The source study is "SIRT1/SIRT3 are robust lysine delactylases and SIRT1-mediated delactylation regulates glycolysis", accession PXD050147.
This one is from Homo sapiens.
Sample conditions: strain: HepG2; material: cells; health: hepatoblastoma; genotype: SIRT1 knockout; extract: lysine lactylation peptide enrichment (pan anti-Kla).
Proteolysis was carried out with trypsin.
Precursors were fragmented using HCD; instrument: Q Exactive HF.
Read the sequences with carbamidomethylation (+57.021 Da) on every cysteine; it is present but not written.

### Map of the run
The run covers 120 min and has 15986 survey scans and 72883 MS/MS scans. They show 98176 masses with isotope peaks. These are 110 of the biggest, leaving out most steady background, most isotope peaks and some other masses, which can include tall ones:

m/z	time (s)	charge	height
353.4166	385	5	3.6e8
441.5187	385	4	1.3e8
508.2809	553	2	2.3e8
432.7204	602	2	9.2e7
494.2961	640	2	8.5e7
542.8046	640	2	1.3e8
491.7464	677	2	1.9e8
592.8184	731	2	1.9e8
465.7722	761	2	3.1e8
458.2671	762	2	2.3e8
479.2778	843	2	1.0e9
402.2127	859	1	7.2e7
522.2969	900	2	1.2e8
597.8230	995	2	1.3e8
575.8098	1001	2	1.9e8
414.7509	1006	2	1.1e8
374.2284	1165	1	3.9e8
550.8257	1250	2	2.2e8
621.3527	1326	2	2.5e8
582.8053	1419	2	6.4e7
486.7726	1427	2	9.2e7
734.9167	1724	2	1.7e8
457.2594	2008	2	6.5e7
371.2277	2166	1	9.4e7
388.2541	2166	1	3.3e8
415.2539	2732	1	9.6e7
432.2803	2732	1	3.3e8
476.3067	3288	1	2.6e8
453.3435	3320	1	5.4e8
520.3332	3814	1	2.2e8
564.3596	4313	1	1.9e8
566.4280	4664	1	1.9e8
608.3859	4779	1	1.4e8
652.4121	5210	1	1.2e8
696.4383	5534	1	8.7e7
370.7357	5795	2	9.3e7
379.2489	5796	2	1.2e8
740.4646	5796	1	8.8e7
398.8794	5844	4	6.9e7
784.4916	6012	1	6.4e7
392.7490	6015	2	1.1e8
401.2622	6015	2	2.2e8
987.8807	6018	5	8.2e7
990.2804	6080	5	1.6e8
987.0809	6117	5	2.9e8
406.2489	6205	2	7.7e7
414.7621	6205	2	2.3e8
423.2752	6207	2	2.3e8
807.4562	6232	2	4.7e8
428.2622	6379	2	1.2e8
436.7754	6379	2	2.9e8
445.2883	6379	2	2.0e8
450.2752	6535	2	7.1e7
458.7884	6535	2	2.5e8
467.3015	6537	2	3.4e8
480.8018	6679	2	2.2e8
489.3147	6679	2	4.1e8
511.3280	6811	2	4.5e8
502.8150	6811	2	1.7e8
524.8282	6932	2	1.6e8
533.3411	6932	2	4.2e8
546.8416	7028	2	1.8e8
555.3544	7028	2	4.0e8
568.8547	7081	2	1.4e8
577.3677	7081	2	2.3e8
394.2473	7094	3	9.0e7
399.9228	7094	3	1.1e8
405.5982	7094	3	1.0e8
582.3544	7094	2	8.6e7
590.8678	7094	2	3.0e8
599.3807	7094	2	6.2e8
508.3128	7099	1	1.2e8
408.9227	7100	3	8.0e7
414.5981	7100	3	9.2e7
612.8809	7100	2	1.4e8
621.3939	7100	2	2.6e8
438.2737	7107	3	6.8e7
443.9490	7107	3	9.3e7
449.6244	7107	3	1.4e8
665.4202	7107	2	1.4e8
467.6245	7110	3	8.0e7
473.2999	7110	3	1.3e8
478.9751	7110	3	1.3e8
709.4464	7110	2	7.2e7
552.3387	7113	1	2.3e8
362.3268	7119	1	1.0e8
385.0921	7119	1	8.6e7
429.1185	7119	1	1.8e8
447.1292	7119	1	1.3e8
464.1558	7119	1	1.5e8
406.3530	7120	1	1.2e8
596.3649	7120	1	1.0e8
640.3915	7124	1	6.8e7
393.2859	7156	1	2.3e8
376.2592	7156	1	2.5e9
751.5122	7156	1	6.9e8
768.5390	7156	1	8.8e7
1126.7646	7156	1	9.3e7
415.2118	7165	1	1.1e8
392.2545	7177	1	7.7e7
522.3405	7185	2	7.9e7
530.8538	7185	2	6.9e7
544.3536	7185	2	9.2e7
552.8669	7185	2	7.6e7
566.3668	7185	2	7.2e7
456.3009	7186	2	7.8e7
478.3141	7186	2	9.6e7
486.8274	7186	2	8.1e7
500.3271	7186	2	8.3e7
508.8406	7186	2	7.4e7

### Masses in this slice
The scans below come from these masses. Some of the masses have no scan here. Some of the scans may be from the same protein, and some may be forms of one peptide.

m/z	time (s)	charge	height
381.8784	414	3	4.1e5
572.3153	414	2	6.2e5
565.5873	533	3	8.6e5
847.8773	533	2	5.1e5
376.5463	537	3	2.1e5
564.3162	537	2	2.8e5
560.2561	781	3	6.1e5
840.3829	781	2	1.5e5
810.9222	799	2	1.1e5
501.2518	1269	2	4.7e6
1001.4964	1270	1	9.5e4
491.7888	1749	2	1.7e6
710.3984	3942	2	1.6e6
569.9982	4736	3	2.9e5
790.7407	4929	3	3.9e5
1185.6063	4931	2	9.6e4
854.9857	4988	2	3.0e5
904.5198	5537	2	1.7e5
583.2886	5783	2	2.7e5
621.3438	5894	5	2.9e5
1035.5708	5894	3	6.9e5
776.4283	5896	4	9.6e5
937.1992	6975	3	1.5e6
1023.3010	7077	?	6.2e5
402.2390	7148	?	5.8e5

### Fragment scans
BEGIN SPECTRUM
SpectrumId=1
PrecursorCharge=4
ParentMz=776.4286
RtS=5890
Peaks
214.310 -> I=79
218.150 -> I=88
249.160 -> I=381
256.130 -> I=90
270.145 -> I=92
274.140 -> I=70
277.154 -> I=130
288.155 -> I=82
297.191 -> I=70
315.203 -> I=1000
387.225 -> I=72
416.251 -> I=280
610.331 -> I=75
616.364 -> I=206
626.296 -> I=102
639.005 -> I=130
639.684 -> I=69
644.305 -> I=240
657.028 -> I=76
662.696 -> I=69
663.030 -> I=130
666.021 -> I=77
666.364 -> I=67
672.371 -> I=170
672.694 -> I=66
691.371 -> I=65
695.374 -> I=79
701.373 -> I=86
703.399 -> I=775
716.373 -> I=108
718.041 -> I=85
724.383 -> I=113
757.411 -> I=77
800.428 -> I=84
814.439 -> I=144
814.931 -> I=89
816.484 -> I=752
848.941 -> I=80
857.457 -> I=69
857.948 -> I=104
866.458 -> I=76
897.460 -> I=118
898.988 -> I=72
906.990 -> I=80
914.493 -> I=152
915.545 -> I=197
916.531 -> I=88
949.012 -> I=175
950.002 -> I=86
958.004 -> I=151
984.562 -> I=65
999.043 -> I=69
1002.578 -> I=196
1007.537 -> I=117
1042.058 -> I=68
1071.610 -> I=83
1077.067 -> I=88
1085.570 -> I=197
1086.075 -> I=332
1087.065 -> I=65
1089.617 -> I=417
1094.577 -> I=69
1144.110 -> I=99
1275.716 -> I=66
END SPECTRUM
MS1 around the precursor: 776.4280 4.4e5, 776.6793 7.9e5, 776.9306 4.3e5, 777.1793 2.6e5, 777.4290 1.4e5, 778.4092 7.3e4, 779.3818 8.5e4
Rank 1: YLETHPRPPKPDPVK[+72.0211]SVSSVLSSLTPAK, 75%
Peaks accounted for:
  218.150 y2
  315.203 y3
  416.251 y4
  616.364 y6
  703.399 y7
  816.484 y8
  915.545 y9
  1002.578 y10
  1089.617 y11
  1275.716 y13
  277.154 b2
  644.305 b5
  897.460 b7
  610.331 b10²⁺
  716.373 b12²⁺
  814.439 b14²⁺
  914.493 b15²⁺
  958.004 b16²⁺
  639.005 b16³⁺
  1007.537 b17²⁺
  1094.577 b19²⁺
  1144.110 b20²⁺
  297.191 y3-H2O
  984.562 y10-H2O
  1071.610 y11-H2O
  626.296 b5-H2O
  949.012 b16-H2O²⁺
  999.043 b17-NH3²⁺
  1042.058 b18-H2O²⁺
  1085.570 b19-H2O²⁺
  1086.075 b19-NH3²⁺
  249.160 a2
  256.130 internal-SVS-H2O
  270.145 internal-TPA
  274.140 internal-SVS
  288.155 internal-K[+72.0211]S
  387.225 internal-VK[+72.0211]S

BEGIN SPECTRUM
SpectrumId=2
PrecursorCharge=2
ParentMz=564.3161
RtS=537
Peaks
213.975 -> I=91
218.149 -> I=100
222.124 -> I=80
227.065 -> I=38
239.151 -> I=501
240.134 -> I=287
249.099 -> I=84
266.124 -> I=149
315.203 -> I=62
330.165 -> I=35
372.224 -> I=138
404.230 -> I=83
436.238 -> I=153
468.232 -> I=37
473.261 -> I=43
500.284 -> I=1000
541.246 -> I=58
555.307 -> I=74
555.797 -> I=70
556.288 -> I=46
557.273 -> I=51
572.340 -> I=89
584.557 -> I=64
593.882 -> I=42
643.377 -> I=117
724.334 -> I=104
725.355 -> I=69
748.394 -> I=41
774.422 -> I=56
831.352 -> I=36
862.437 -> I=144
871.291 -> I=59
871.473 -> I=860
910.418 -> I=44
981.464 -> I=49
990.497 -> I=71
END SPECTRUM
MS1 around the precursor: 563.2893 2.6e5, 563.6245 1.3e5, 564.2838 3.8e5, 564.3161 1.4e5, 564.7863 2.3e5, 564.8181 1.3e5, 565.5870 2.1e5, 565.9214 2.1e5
Rank 1: QKPMAK[+72.0211]GPAK, 75%
Peaks accounted for:
  218.149 y2
  315.203 y3
  372.224 y4
  572.340 y5
  643.377 y6
  774.422 y7
  871.473 y8
  436.238 y8²⁺
  500.284 y9²⁺
  556.288 b5
  239.151 b2-H2O
  240.134 b2-NH3
  468.232 b4-NH3
  555.307 parent-H2O²⁺
  555.797 parent-NH3²⁺
  557.273 internal-PMAK[+72.0211]G

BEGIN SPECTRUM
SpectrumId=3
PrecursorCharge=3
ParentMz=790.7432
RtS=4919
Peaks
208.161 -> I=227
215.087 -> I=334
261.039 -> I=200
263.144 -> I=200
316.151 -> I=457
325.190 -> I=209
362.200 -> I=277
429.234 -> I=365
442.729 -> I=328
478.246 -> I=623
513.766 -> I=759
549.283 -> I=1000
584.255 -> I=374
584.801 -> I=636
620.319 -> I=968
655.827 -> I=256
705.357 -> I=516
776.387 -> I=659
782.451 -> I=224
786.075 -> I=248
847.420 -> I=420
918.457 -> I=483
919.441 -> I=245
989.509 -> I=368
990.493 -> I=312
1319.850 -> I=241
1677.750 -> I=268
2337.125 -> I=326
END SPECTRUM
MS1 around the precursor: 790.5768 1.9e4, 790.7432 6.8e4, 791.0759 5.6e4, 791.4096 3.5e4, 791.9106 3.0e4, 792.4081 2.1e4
Rank 1: DK[+72.0211]LAQQQAAAAAAAAAAASQQGSAK, 60%
Peaks accounted for:
  362.200 y4
  705.357 y7
  776.387 y8
  847.420 y9
  918.457 y10
  989.509 y11
  316.151 b2
  429.234 b3
  442.729 b7²⁺
  478.246 b8²⁺
  513.766 b9²⁺
  549.283 b10²⁺
  584.801 b11²⁺
  620.319 b12²⁺
  655.827 b13²⁺

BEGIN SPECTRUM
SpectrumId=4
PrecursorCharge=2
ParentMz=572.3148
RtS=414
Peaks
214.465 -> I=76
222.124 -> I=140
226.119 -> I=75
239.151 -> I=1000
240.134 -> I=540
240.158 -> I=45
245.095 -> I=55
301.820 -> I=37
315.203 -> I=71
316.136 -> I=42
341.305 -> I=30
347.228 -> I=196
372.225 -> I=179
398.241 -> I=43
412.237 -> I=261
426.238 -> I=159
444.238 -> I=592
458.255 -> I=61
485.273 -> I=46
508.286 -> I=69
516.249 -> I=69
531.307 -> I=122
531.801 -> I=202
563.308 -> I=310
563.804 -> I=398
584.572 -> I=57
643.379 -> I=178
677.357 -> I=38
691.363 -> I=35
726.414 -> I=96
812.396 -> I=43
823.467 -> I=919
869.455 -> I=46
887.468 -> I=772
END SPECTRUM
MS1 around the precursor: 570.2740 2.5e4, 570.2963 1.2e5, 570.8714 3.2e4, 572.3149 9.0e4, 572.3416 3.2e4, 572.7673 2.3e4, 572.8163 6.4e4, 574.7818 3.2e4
Rank 1: QKPM[+15.9949]AK[+72.0211]GPAK, 85%
Peaks accounted for:
  315.203 y3
  372.225 y4
  643.379 y6
  887.468 y8
  444.238 y8²⁺
  508.286 y9²⁺
  726.414 y7-CH4SO
  823.467 y8-CH4SO
  412.237 y8-CH4SO²⁺
  239.151 b2-H2O
  240.134 b2-NH3
  812.396 b7-NH3
  563.308 parent-H2O²⁺
  563.804 parent-NH3²⁺
  226.119 internal-GPA
  245.095 internal-PM[+15.9949]
  426.238 internal-AK[+72.0211]GP
  516.249 internal-PM[+15.9949]AK[+72.0211]

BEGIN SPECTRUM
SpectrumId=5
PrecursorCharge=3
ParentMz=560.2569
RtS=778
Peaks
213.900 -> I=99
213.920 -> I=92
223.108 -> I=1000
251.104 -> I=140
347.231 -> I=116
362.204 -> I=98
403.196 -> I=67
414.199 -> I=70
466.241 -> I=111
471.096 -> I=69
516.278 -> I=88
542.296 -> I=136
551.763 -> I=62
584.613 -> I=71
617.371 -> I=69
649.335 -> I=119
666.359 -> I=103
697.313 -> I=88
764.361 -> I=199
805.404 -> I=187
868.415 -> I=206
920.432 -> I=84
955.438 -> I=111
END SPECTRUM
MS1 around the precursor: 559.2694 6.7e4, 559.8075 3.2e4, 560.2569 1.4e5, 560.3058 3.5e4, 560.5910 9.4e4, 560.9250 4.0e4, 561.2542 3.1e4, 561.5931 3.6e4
Rank 1: SYEQHNGVDGNMK[+72.0211]K, 40%
Peaks accounted for:
  347.231 y2
  649.335 y5
  764.361 y6
  251.104 b2
  223.108 a2

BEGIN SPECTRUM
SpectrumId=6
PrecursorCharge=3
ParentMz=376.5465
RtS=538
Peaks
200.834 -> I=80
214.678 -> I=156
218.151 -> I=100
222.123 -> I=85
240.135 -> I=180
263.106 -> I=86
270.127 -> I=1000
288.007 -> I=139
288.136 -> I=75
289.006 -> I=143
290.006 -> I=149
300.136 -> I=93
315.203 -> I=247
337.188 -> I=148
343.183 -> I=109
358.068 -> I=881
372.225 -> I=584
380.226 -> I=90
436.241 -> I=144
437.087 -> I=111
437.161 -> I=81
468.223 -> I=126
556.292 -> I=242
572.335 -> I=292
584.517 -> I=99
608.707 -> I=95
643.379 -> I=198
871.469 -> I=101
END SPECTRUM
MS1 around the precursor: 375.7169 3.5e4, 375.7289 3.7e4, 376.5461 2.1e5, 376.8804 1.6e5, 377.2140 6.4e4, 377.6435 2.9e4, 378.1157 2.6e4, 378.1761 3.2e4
Against scan 4, this peptide measures about 16.00 Da lighter. The peaks in common include scan 4's y3, y4 and y6. Shifted by that mass, divided by the ion's charge: scan 4's y8 to 871.469, y8²⁺ to 436.241.
Rank 1: QKPMAK[+72.0211]GPAK, 75%
Peaks accounted for:
  218.151 y2
  315.203 y3
  372.225 y4
  572.335 y5
  643.379 y6
  871.469 y8
  436.241 y8²⁺
  556.292 b5
  240.135 b2-NH3
  337.188 b3-NH3
  468.223 b4-NH3
  300.136 internal-PMA

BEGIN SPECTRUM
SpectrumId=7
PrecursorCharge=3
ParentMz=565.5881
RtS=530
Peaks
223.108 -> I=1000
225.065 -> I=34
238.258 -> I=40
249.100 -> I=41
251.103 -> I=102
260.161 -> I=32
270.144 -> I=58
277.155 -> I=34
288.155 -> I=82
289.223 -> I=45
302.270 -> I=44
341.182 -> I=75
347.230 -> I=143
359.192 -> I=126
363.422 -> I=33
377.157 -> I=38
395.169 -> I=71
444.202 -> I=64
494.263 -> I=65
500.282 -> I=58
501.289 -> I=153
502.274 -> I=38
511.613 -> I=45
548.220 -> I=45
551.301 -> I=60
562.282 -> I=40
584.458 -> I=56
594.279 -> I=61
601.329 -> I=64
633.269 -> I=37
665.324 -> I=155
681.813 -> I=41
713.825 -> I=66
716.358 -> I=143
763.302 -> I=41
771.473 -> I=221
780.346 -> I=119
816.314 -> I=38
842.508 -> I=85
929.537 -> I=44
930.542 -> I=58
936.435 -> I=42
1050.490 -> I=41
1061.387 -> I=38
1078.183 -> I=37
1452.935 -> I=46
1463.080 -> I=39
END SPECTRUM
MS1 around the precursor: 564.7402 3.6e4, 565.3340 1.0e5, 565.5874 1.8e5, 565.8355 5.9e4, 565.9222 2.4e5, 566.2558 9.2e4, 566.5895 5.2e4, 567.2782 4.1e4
Rank 1: SYEQHNGVDGNM[+15.9949]K[+72.0211]K, 75%
Peaks accounted for:
  347.230 y2
  494.263 y3
  665.324 y5
  780.346 y6
  936.435 y8
  1050.490 y9
  594.279 y10²⁺
  251.103 b2
  816.314 b7
  601.329 y5-CH4SO
  716.358 y6-CH4SO
  713.825 y12-H2O²⁺
  223.108 a2
  377.157 internal-EQH-H2O
  395.169 internal-EQH

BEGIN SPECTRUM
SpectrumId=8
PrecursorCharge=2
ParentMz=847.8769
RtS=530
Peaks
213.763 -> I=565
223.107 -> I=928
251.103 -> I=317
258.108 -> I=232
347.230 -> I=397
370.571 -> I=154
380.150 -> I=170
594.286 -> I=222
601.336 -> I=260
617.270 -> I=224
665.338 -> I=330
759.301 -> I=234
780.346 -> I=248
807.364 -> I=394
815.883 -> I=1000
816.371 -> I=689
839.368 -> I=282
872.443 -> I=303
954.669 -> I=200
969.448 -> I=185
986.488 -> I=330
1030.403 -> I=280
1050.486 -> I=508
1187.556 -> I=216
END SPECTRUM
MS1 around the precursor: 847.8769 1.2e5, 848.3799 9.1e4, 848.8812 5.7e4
Rank 1: SYEQHNGVDGNM[+15.9949]K[+72.0211]K, 70%
Peaks accounted for:
  347.230 y2
  665.338 y5
  780.346 y6
  1050.486 y9
  1187.556 y10
  594.286 y10²⁺
  251.103 b2
  380.150 b3
  759.301 b6
  1030.403 b9
  601.336 y5-CH4SO
  872.443 y8-CH4SO
  986.488 y9-CH4SO
  223.107 a2
  815.883 parent-CH4SO²⁺
  839.368 parent-NH3²⁺
  258.108 internal-EQ

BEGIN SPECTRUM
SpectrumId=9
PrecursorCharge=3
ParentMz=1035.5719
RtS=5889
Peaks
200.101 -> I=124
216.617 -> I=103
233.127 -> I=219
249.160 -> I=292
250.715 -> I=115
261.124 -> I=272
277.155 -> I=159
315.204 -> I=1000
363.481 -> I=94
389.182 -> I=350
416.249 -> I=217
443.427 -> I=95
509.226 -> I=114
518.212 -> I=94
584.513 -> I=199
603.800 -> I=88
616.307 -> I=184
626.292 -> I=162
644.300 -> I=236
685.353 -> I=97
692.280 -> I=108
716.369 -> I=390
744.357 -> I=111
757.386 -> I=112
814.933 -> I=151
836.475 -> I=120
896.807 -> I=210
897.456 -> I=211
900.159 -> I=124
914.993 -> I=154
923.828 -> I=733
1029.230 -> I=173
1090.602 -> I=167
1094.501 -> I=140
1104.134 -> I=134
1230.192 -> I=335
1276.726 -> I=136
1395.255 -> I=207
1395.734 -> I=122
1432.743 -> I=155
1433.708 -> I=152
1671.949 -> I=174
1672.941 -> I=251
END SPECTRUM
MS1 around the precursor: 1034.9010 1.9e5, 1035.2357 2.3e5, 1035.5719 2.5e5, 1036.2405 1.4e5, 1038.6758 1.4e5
Rank 1: YLETHPRPPKPDPVK[+72.0211]SVSSVLSSLTPAK as its M+2 isotope, 40%
Peaks accounted for:
  315.204 y3
  416.249 y4
  1671.949 y16
  836.475 y16²⁺
  1230.192 y23²⁺
  277.155 b2
  644.300 b5
  897.456 b7
  716.369 b12²⁺
  626.292 b5-H2O
  249.160 a2
  616.307 a5
  1029.230 parent-NH3³⁺
  1672.941 y16 13C

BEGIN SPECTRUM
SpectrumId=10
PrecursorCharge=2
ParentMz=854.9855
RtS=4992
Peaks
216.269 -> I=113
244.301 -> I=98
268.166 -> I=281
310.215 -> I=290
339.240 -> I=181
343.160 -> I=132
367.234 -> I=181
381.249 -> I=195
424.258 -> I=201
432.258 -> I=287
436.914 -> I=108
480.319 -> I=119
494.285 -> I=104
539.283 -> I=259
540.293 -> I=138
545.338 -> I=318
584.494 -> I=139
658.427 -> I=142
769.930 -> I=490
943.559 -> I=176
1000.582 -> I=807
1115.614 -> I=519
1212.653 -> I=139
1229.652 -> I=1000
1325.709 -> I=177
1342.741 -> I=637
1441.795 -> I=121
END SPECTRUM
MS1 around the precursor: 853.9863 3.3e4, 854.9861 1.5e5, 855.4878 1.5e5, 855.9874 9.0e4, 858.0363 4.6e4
Rank 1: VAPVINN[+0.9840]GSPTILGK[+72.0211]R, 90%
Peaks accounted for:
  432.258 y3
  545.338 y4
  658.427 y5
  943.559 y8
  1000.582 y9
  1115.614 y10
  1229.652 y11
  1342.741 y12
  1441.795 y13
  769.930 y14²⁺
  268.166 b3
  367.234 b4
  480.319 b5
  1325.709 y12-NH3
  339.240 a4
  310.215 internal-PVI
  343.160 internal-INN[+0.9840]
  381.249 internal-APVI
  424.258 internal-PVIN
  539.283 internal-PVINN[+0.9840]

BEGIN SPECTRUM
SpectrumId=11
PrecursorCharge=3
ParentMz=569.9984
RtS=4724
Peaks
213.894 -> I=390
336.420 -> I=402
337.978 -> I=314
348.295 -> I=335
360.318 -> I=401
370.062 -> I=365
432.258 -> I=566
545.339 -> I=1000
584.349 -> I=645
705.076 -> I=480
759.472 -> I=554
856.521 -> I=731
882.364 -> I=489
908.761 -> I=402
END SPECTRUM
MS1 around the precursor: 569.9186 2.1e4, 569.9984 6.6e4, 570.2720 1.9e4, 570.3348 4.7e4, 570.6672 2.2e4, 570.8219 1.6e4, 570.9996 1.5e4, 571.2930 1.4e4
Rank 1: VAPVINNGSPTILGK[+72.0211]R, 40%
Peaks accounted for:
  432.258 y3
  545.339 y4
  759.472 y6
  856.521 y7

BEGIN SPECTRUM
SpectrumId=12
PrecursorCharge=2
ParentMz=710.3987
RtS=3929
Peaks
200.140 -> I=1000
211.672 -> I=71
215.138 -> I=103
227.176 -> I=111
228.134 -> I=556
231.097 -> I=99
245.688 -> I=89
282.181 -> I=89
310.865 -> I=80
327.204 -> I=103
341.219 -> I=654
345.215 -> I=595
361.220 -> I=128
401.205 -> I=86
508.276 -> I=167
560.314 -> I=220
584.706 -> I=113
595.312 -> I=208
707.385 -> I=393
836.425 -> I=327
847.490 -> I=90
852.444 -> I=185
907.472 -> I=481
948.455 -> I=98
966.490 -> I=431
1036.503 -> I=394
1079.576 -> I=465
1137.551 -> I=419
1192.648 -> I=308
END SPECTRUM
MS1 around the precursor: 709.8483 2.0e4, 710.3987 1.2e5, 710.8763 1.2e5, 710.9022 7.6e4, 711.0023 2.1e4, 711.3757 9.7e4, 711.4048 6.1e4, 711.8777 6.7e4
Rank 1: NLLLNGK[+72.0211]SYPTK, 75%
Peaks accounted for:
  345.215 y3
  508.276 y4
  595.312 y5
  852.444 y7
  966.490 y8
  1079.576 y9
  1192.648 y10
  228.134 b2
  341.219 b3
  327.204 y3-H2O
  200.140 a2
  227.176 internal-LL

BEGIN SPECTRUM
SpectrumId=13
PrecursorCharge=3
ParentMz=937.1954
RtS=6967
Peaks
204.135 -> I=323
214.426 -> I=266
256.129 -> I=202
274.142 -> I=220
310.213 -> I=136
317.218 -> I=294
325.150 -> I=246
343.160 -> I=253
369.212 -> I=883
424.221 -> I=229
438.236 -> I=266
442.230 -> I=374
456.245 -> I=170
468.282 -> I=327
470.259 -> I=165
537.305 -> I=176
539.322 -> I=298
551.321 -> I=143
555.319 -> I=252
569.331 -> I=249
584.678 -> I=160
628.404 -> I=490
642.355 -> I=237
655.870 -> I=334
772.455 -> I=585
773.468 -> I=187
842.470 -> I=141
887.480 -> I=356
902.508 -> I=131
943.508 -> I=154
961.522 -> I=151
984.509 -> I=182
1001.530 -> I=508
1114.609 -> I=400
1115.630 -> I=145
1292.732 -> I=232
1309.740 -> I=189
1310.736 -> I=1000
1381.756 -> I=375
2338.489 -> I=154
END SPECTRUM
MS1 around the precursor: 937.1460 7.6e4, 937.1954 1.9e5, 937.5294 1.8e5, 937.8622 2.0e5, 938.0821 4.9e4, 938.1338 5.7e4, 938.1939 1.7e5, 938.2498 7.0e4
Rank 1: SVSSVLSSLTPAK[+72.0211]VAPVINN[+0.9840]GSPTILGK, 40%
Peaks accounted for:
  204.135 y2
  317.218 y3
  628.404 y6
  772.455 y8
  887.480 y9
  1001.530 y10
  1114.609 y11
  1310.736 y13
  655.870 y13²⁺
  1381.756 y14
  274.142 b3
  961.522 b10
  984.509 y10-NH3
  1292.732 y13-H2O
  256.129 b3-H2O
  343.160 b4-H2O
  442.230 b5-H2O
  555.319 b6-H2O
  642.355 b7-H2O
  842.470 b9-H2O
  943.508 b10-H2O
  310.213 internal-PVI
  369.212 internal-PAK[+72.0211]
  468.282 internal-PAK[+72.0211]V
  470.259 internal-TPAK[+72.0211]
  539.322 internal-PAK[+72.0211]VA

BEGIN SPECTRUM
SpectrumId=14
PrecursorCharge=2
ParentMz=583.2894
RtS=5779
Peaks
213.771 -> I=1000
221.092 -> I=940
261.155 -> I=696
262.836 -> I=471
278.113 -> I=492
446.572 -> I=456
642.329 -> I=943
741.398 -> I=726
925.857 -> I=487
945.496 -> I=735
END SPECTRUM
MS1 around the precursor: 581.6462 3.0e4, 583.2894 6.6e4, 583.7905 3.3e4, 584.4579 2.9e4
Rank 1: GYGFVSFFNK, 99%
Peaks accounted for:
  261.155 y2
  642.329 y5
  741.398 y6
  945.496 y8
  221.092 b2
  278.113 b3

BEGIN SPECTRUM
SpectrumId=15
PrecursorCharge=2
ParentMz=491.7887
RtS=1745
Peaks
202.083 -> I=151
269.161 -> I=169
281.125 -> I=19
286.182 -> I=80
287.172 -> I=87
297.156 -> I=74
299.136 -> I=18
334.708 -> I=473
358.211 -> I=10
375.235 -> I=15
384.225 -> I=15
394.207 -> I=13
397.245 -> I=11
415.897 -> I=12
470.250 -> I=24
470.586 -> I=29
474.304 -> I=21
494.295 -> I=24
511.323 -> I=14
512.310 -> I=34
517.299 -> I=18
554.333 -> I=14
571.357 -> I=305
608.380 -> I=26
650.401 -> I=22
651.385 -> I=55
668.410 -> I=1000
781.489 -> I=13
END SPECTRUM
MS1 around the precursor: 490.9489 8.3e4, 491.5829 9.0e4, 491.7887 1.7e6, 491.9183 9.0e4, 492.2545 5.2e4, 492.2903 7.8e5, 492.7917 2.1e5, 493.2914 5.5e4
Rank 1: GGSLPPVK[+72.0211]R, 75%
Peaks accounted for:
  375.235 y2
  474.304 y3
  571.357 y4
  286.182 y4²⁺
  668.410 y5
  334.708 y5²⁺
  781.489 y6
  202.083 b3
  358.211 y2-NH3
  554.333 y4-NH3
  651.385 y5-NH3
  297.156 b4-H2O
  394.207 b5-H2O
  397.245 internal-PVK[+72.0211]
  494.295 internal-PPVK[+72.0211]

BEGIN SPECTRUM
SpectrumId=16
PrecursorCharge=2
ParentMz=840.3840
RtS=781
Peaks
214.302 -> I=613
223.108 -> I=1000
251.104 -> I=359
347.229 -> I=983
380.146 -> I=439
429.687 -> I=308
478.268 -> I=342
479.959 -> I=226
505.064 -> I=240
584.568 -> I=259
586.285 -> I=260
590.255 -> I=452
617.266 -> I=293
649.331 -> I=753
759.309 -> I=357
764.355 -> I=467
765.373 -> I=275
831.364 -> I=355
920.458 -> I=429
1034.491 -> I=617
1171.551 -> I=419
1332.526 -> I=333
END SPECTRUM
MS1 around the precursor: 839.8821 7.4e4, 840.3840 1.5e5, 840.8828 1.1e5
Rank 1: SYEQHNGVDGNMK[+72.0211]K as its M+1 isotope, 70%
Peaks accounted for:
  347.229 y2
  478.268 y3
  649.331 y5
  764.355 y6
  920.458 y8
  1034.491 y9
  1171.551 y10
  586.285 y10²⁺
  251.104 b2
  380.146 b3
  759.309 b6
  1332.526 b12
  223.108 a2
  831.364 parent-NH3²⁺

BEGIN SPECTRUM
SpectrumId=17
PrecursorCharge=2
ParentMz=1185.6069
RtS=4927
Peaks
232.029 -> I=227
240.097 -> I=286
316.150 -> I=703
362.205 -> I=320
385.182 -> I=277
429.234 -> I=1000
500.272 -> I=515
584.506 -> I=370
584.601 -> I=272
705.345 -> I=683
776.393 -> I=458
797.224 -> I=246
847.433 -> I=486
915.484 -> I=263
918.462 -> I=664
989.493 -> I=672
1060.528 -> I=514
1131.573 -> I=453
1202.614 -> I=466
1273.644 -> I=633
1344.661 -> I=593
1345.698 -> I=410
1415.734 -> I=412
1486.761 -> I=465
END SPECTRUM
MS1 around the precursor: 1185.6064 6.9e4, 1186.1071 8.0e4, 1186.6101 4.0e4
Rank 1: DK[+72.0211]LAQQQAAAAAAAAAAASQQGSAK, 75%
Peaks accounted for:
  362.205 y4
  705.345 y7
  776.393 y8
  847.433 y9
  918.462 y10
  989.493 y11
  1060.528 y12
  1131.573 y13
  1202.614 y14
  1273.644 y15
  1344.661 y16
  1415.734 y17
  1486.761 y18
  316.150 b2
  429.234 b3
  500.272 b4
  385.182 internal-QQQ

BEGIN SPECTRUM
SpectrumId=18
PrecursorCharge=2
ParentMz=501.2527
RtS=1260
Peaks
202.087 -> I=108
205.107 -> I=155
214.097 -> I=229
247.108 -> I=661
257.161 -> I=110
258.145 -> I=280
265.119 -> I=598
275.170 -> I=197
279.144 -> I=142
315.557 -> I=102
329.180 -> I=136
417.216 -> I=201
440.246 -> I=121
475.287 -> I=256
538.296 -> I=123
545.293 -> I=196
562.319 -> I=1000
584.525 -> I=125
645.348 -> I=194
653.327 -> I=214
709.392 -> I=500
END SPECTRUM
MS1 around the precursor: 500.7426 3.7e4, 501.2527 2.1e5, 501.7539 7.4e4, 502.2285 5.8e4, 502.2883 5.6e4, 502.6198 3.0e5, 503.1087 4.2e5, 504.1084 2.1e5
Rank 1: EYFSK[+72.0211]QK, 90%
Peaks accounted for:
  275.170 y2
  475.287 y3
  562.319 y4
  709.392 y5
  257.161 y2-H2O
  258.145 y2-NH3
  545.293 y4-NH3
  265.119 a2
  329.180 internal-K[+72.0211]Q

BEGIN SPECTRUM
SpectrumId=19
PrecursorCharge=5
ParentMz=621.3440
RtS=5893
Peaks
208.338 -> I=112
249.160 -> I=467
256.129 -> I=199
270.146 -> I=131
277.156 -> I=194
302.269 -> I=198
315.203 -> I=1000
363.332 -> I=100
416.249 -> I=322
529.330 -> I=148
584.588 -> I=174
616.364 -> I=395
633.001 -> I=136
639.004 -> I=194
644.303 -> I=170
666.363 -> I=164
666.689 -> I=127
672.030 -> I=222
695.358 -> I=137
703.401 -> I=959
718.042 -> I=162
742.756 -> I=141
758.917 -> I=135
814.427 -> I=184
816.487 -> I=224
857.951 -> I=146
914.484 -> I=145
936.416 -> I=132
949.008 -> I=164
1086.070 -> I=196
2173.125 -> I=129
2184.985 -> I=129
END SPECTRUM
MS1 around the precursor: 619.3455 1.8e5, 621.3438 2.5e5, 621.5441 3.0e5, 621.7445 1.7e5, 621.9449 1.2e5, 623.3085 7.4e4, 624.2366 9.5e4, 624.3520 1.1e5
Rank 1: YLETHPRPPKPDPVK[+72.0211]SVSSVLSSLTPAK, 40%
Peaks accounted for:
  315.203 y3
  416.249 y4
  529.330 y5
  616.364 y6
  703.401 y7
  816.487 y8
  277.156 b2
  644.303 b5
  814.427 b14²⁺
  914.484 b15²⁺
  639.004 b16³⁺
  672.030 b17³⁺
  949.008 b16-H2O²⁺
  1086.070 b19-NH3²⁺
  249.160 a2
  270.146 internal-TPA

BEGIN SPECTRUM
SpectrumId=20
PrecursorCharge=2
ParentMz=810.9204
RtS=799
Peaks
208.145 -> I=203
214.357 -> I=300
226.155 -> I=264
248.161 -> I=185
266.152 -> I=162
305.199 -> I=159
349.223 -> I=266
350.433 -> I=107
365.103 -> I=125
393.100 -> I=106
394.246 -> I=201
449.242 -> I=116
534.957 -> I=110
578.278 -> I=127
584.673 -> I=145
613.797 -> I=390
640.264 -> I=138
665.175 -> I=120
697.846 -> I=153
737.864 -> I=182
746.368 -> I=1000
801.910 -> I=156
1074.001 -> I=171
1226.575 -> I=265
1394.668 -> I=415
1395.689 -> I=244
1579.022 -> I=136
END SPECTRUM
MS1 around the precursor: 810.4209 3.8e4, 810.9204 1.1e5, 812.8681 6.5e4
Rank 1: KPPAPK[+72.0211]STYESNTK as its M+1 isotope, 40%
Peaks accounted for:
  248.161 y2
  449.242 y4
  578.278 y5
  1226.575 y10
  613.797 y10²⁺
  1394.668 y12
  697.846 y12²⁺
  746.368 y13²⁺
  226.155 b2
  394.246 b4
  737.864 y13-NH3²⁺
  208.145 b2-H2O
  305.199 b3-H2O
  801.910 parent-NH3²⁺
  266.152 internal-PPA

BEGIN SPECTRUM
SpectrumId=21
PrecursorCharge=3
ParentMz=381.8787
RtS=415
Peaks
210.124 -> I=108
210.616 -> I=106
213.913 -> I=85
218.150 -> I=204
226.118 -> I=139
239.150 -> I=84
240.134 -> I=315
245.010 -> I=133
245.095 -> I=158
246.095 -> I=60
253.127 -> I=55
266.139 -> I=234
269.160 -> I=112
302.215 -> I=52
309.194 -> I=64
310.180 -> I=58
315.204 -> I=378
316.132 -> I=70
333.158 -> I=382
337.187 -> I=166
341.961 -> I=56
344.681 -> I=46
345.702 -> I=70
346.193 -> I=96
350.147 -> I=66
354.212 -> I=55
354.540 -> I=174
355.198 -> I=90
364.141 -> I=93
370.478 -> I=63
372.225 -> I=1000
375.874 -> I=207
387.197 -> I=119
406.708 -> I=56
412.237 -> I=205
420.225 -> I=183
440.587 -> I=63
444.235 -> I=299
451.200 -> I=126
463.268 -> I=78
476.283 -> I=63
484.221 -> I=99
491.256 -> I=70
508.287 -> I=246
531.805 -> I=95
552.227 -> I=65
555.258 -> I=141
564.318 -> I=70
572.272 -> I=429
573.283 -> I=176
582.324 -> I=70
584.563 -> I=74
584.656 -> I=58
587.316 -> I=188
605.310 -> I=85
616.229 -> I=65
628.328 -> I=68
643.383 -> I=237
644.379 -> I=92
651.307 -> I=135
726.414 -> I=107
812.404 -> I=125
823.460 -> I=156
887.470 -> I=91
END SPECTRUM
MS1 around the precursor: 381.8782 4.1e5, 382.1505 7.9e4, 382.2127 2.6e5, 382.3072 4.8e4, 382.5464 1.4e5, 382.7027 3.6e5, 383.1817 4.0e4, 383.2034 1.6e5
Same neutral mass as scan 4, at another charge and at about the same time. Shared peaks include scan 4's y3, y4, y6, y8, y8²⁺ and y9²⁺.
Rank 1: QKPM[+15.9949]AK[+72.0211]GPAK, 75%
Peaks accounted for:
  218.150 y2
  315.204 y3
  372.225 y4
  643.383 y6
  887.470 y8
  444.235 y8²⁺
  508.287 y9²⁺
  354.212 b3
  355.198 y4-NH3
  726.414 y7-CH4SO
  387.197 y7-NH3²⁺
  412.237 y8-CH4SO²⁺
  239.150 b2-H2O
  240.134 b2-NH3
  337.187 b3-NH3
  484.221 b4-NH3
  555.258 b5-NH3
  812.404 b7-NH3
  406.708 b7-NH3²⁺
  375.874 parent-H2O³⁺
  226.118 internal-GPA
  245.095 internal-PM[+15.9949]
  316.132 internal-PM[+15.9949]A

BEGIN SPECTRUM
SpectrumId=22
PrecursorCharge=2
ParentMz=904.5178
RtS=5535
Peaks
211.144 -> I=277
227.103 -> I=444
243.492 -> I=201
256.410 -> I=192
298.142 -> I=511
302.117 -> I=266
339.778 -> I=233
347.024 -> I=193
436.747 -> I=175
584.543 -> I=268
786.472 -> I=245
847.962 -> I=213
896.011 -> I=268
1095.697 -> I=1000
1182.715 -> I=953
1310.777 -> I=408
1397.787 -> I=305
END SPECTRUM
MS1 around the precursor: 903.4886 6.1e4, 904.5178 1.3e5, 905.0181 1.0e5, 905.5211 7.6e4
Rank 1: LPEASQSPLVLK[+72.0211]QAVR, 35%
Peaks accounted for:
  786.472 y6
  1095.697 y9
  1182.715 y10
  1310.777 y11
  1397.787 y12
  847.962 y15²⁺
  211.144 b2
  896.011 parent-NH3²⁺
  227.103 internal-PE

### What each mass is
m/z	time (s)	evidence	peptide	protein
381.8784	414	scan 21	QKPM[+15.9949]AK[+72.0211]GPAK (uncertain)	YARS1, if the peptide is right
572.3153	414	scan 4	QKPM[+15.9949]AK[+72.0211]GPAK	YARS1
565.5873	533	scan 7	SYEQHNGVDGNM[+15.9949]K[+72.0211]K (uncertain)	MTA1, if the peptide is right
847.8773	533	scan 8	SYEQHNGVDGNM[+15.9949]K[+72.0211]K (uncertain)	MTA1, if the peptide is right
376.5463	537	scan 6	QKPMAK[+72.0211]GPAK (uncertain)	YARS1, if the peptide is right
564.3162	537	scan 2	QKPMAK[+72.0211]GPAK (uncertain)	YARS1, if the peptide is right
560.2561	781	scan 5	SYEQHNGVDGNMK[+72.0211]K (only a guess)	MTA1, if the peptide is right
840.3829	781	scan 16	SYEQHNGVDGNMK[+72.0211]K as its M+1 isotope (uncertain)	MTA1, if the peptide is right
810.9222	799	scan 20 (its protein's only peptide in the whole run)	KPPAPK[+72.0211]STYESNTK as its M+1 isotope (only a guess)	TIA1, if the peptide is right (rests on one peptide)
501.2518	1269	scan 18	EYFSK[+72.0211]QK	PRDX1
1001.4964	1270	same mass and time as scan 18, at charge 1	EYFSK[+72.0211]QK	PRDX1
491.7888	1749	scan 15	GGSLPPVK[+72.0211]R (uncertain)	MTA1, if the peptide is right
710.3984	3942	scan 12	NLLLNGK[+72.0211]SYPTK (uncertain)	MTA1, if the peptide is right
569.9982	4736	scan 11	VAPVINNGSPTILGK[+72.0211]R (only a guess)	MTA1, if the peptide is right
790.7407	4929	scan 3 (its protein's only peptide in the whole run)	DK[+72.0211]LAQQQAAAAAAAAAAASQQGSAK (uncertain)	TBL1XR1, if the peptide is right (rests on one peptide)
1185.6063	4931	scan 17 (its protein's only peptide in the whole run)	DK[+72.0211]LAQQQAAAAAAAAAAASQQGSAK (uncertain)	TBL1XR1, if the peptide is right (rests on one peptide)
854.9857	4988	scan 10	VAPVINN[+0.9840]GSPTILGK[+72.0211]R	MTA1
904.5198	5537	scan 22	LPEASQSPLVLK[+72.0211]QAVR (only a guess)	MTA1, if the peptide is right
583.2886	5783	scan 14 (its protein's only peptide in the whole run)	GYGFVSFFNK	TIA1 (rests on one peptide)
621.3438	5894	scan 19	YLETHPRPPKPDPVK[+72.0211]SVSSVLSSLTPAK (only a guess)	MTA1, if the peptide is right
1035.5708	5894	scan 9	YLETHPRPPKPDPVK[+72.0211]SVSSVLSSLTPAK as its M+2 isotope (only a guess)	MTA1, if the peptide is right
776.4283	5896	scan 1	YLETHPRPPKPDPVK[+72.0211]SVSSVLSSLTPAK (uncertain)	MTA1, if the peptide is right
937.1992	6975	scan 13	SVSSVLSSLTPAK[+72.0211]VAPVINN[+0.9840]GSPTILGK (only a guess)	MTA1, if the peptide is right
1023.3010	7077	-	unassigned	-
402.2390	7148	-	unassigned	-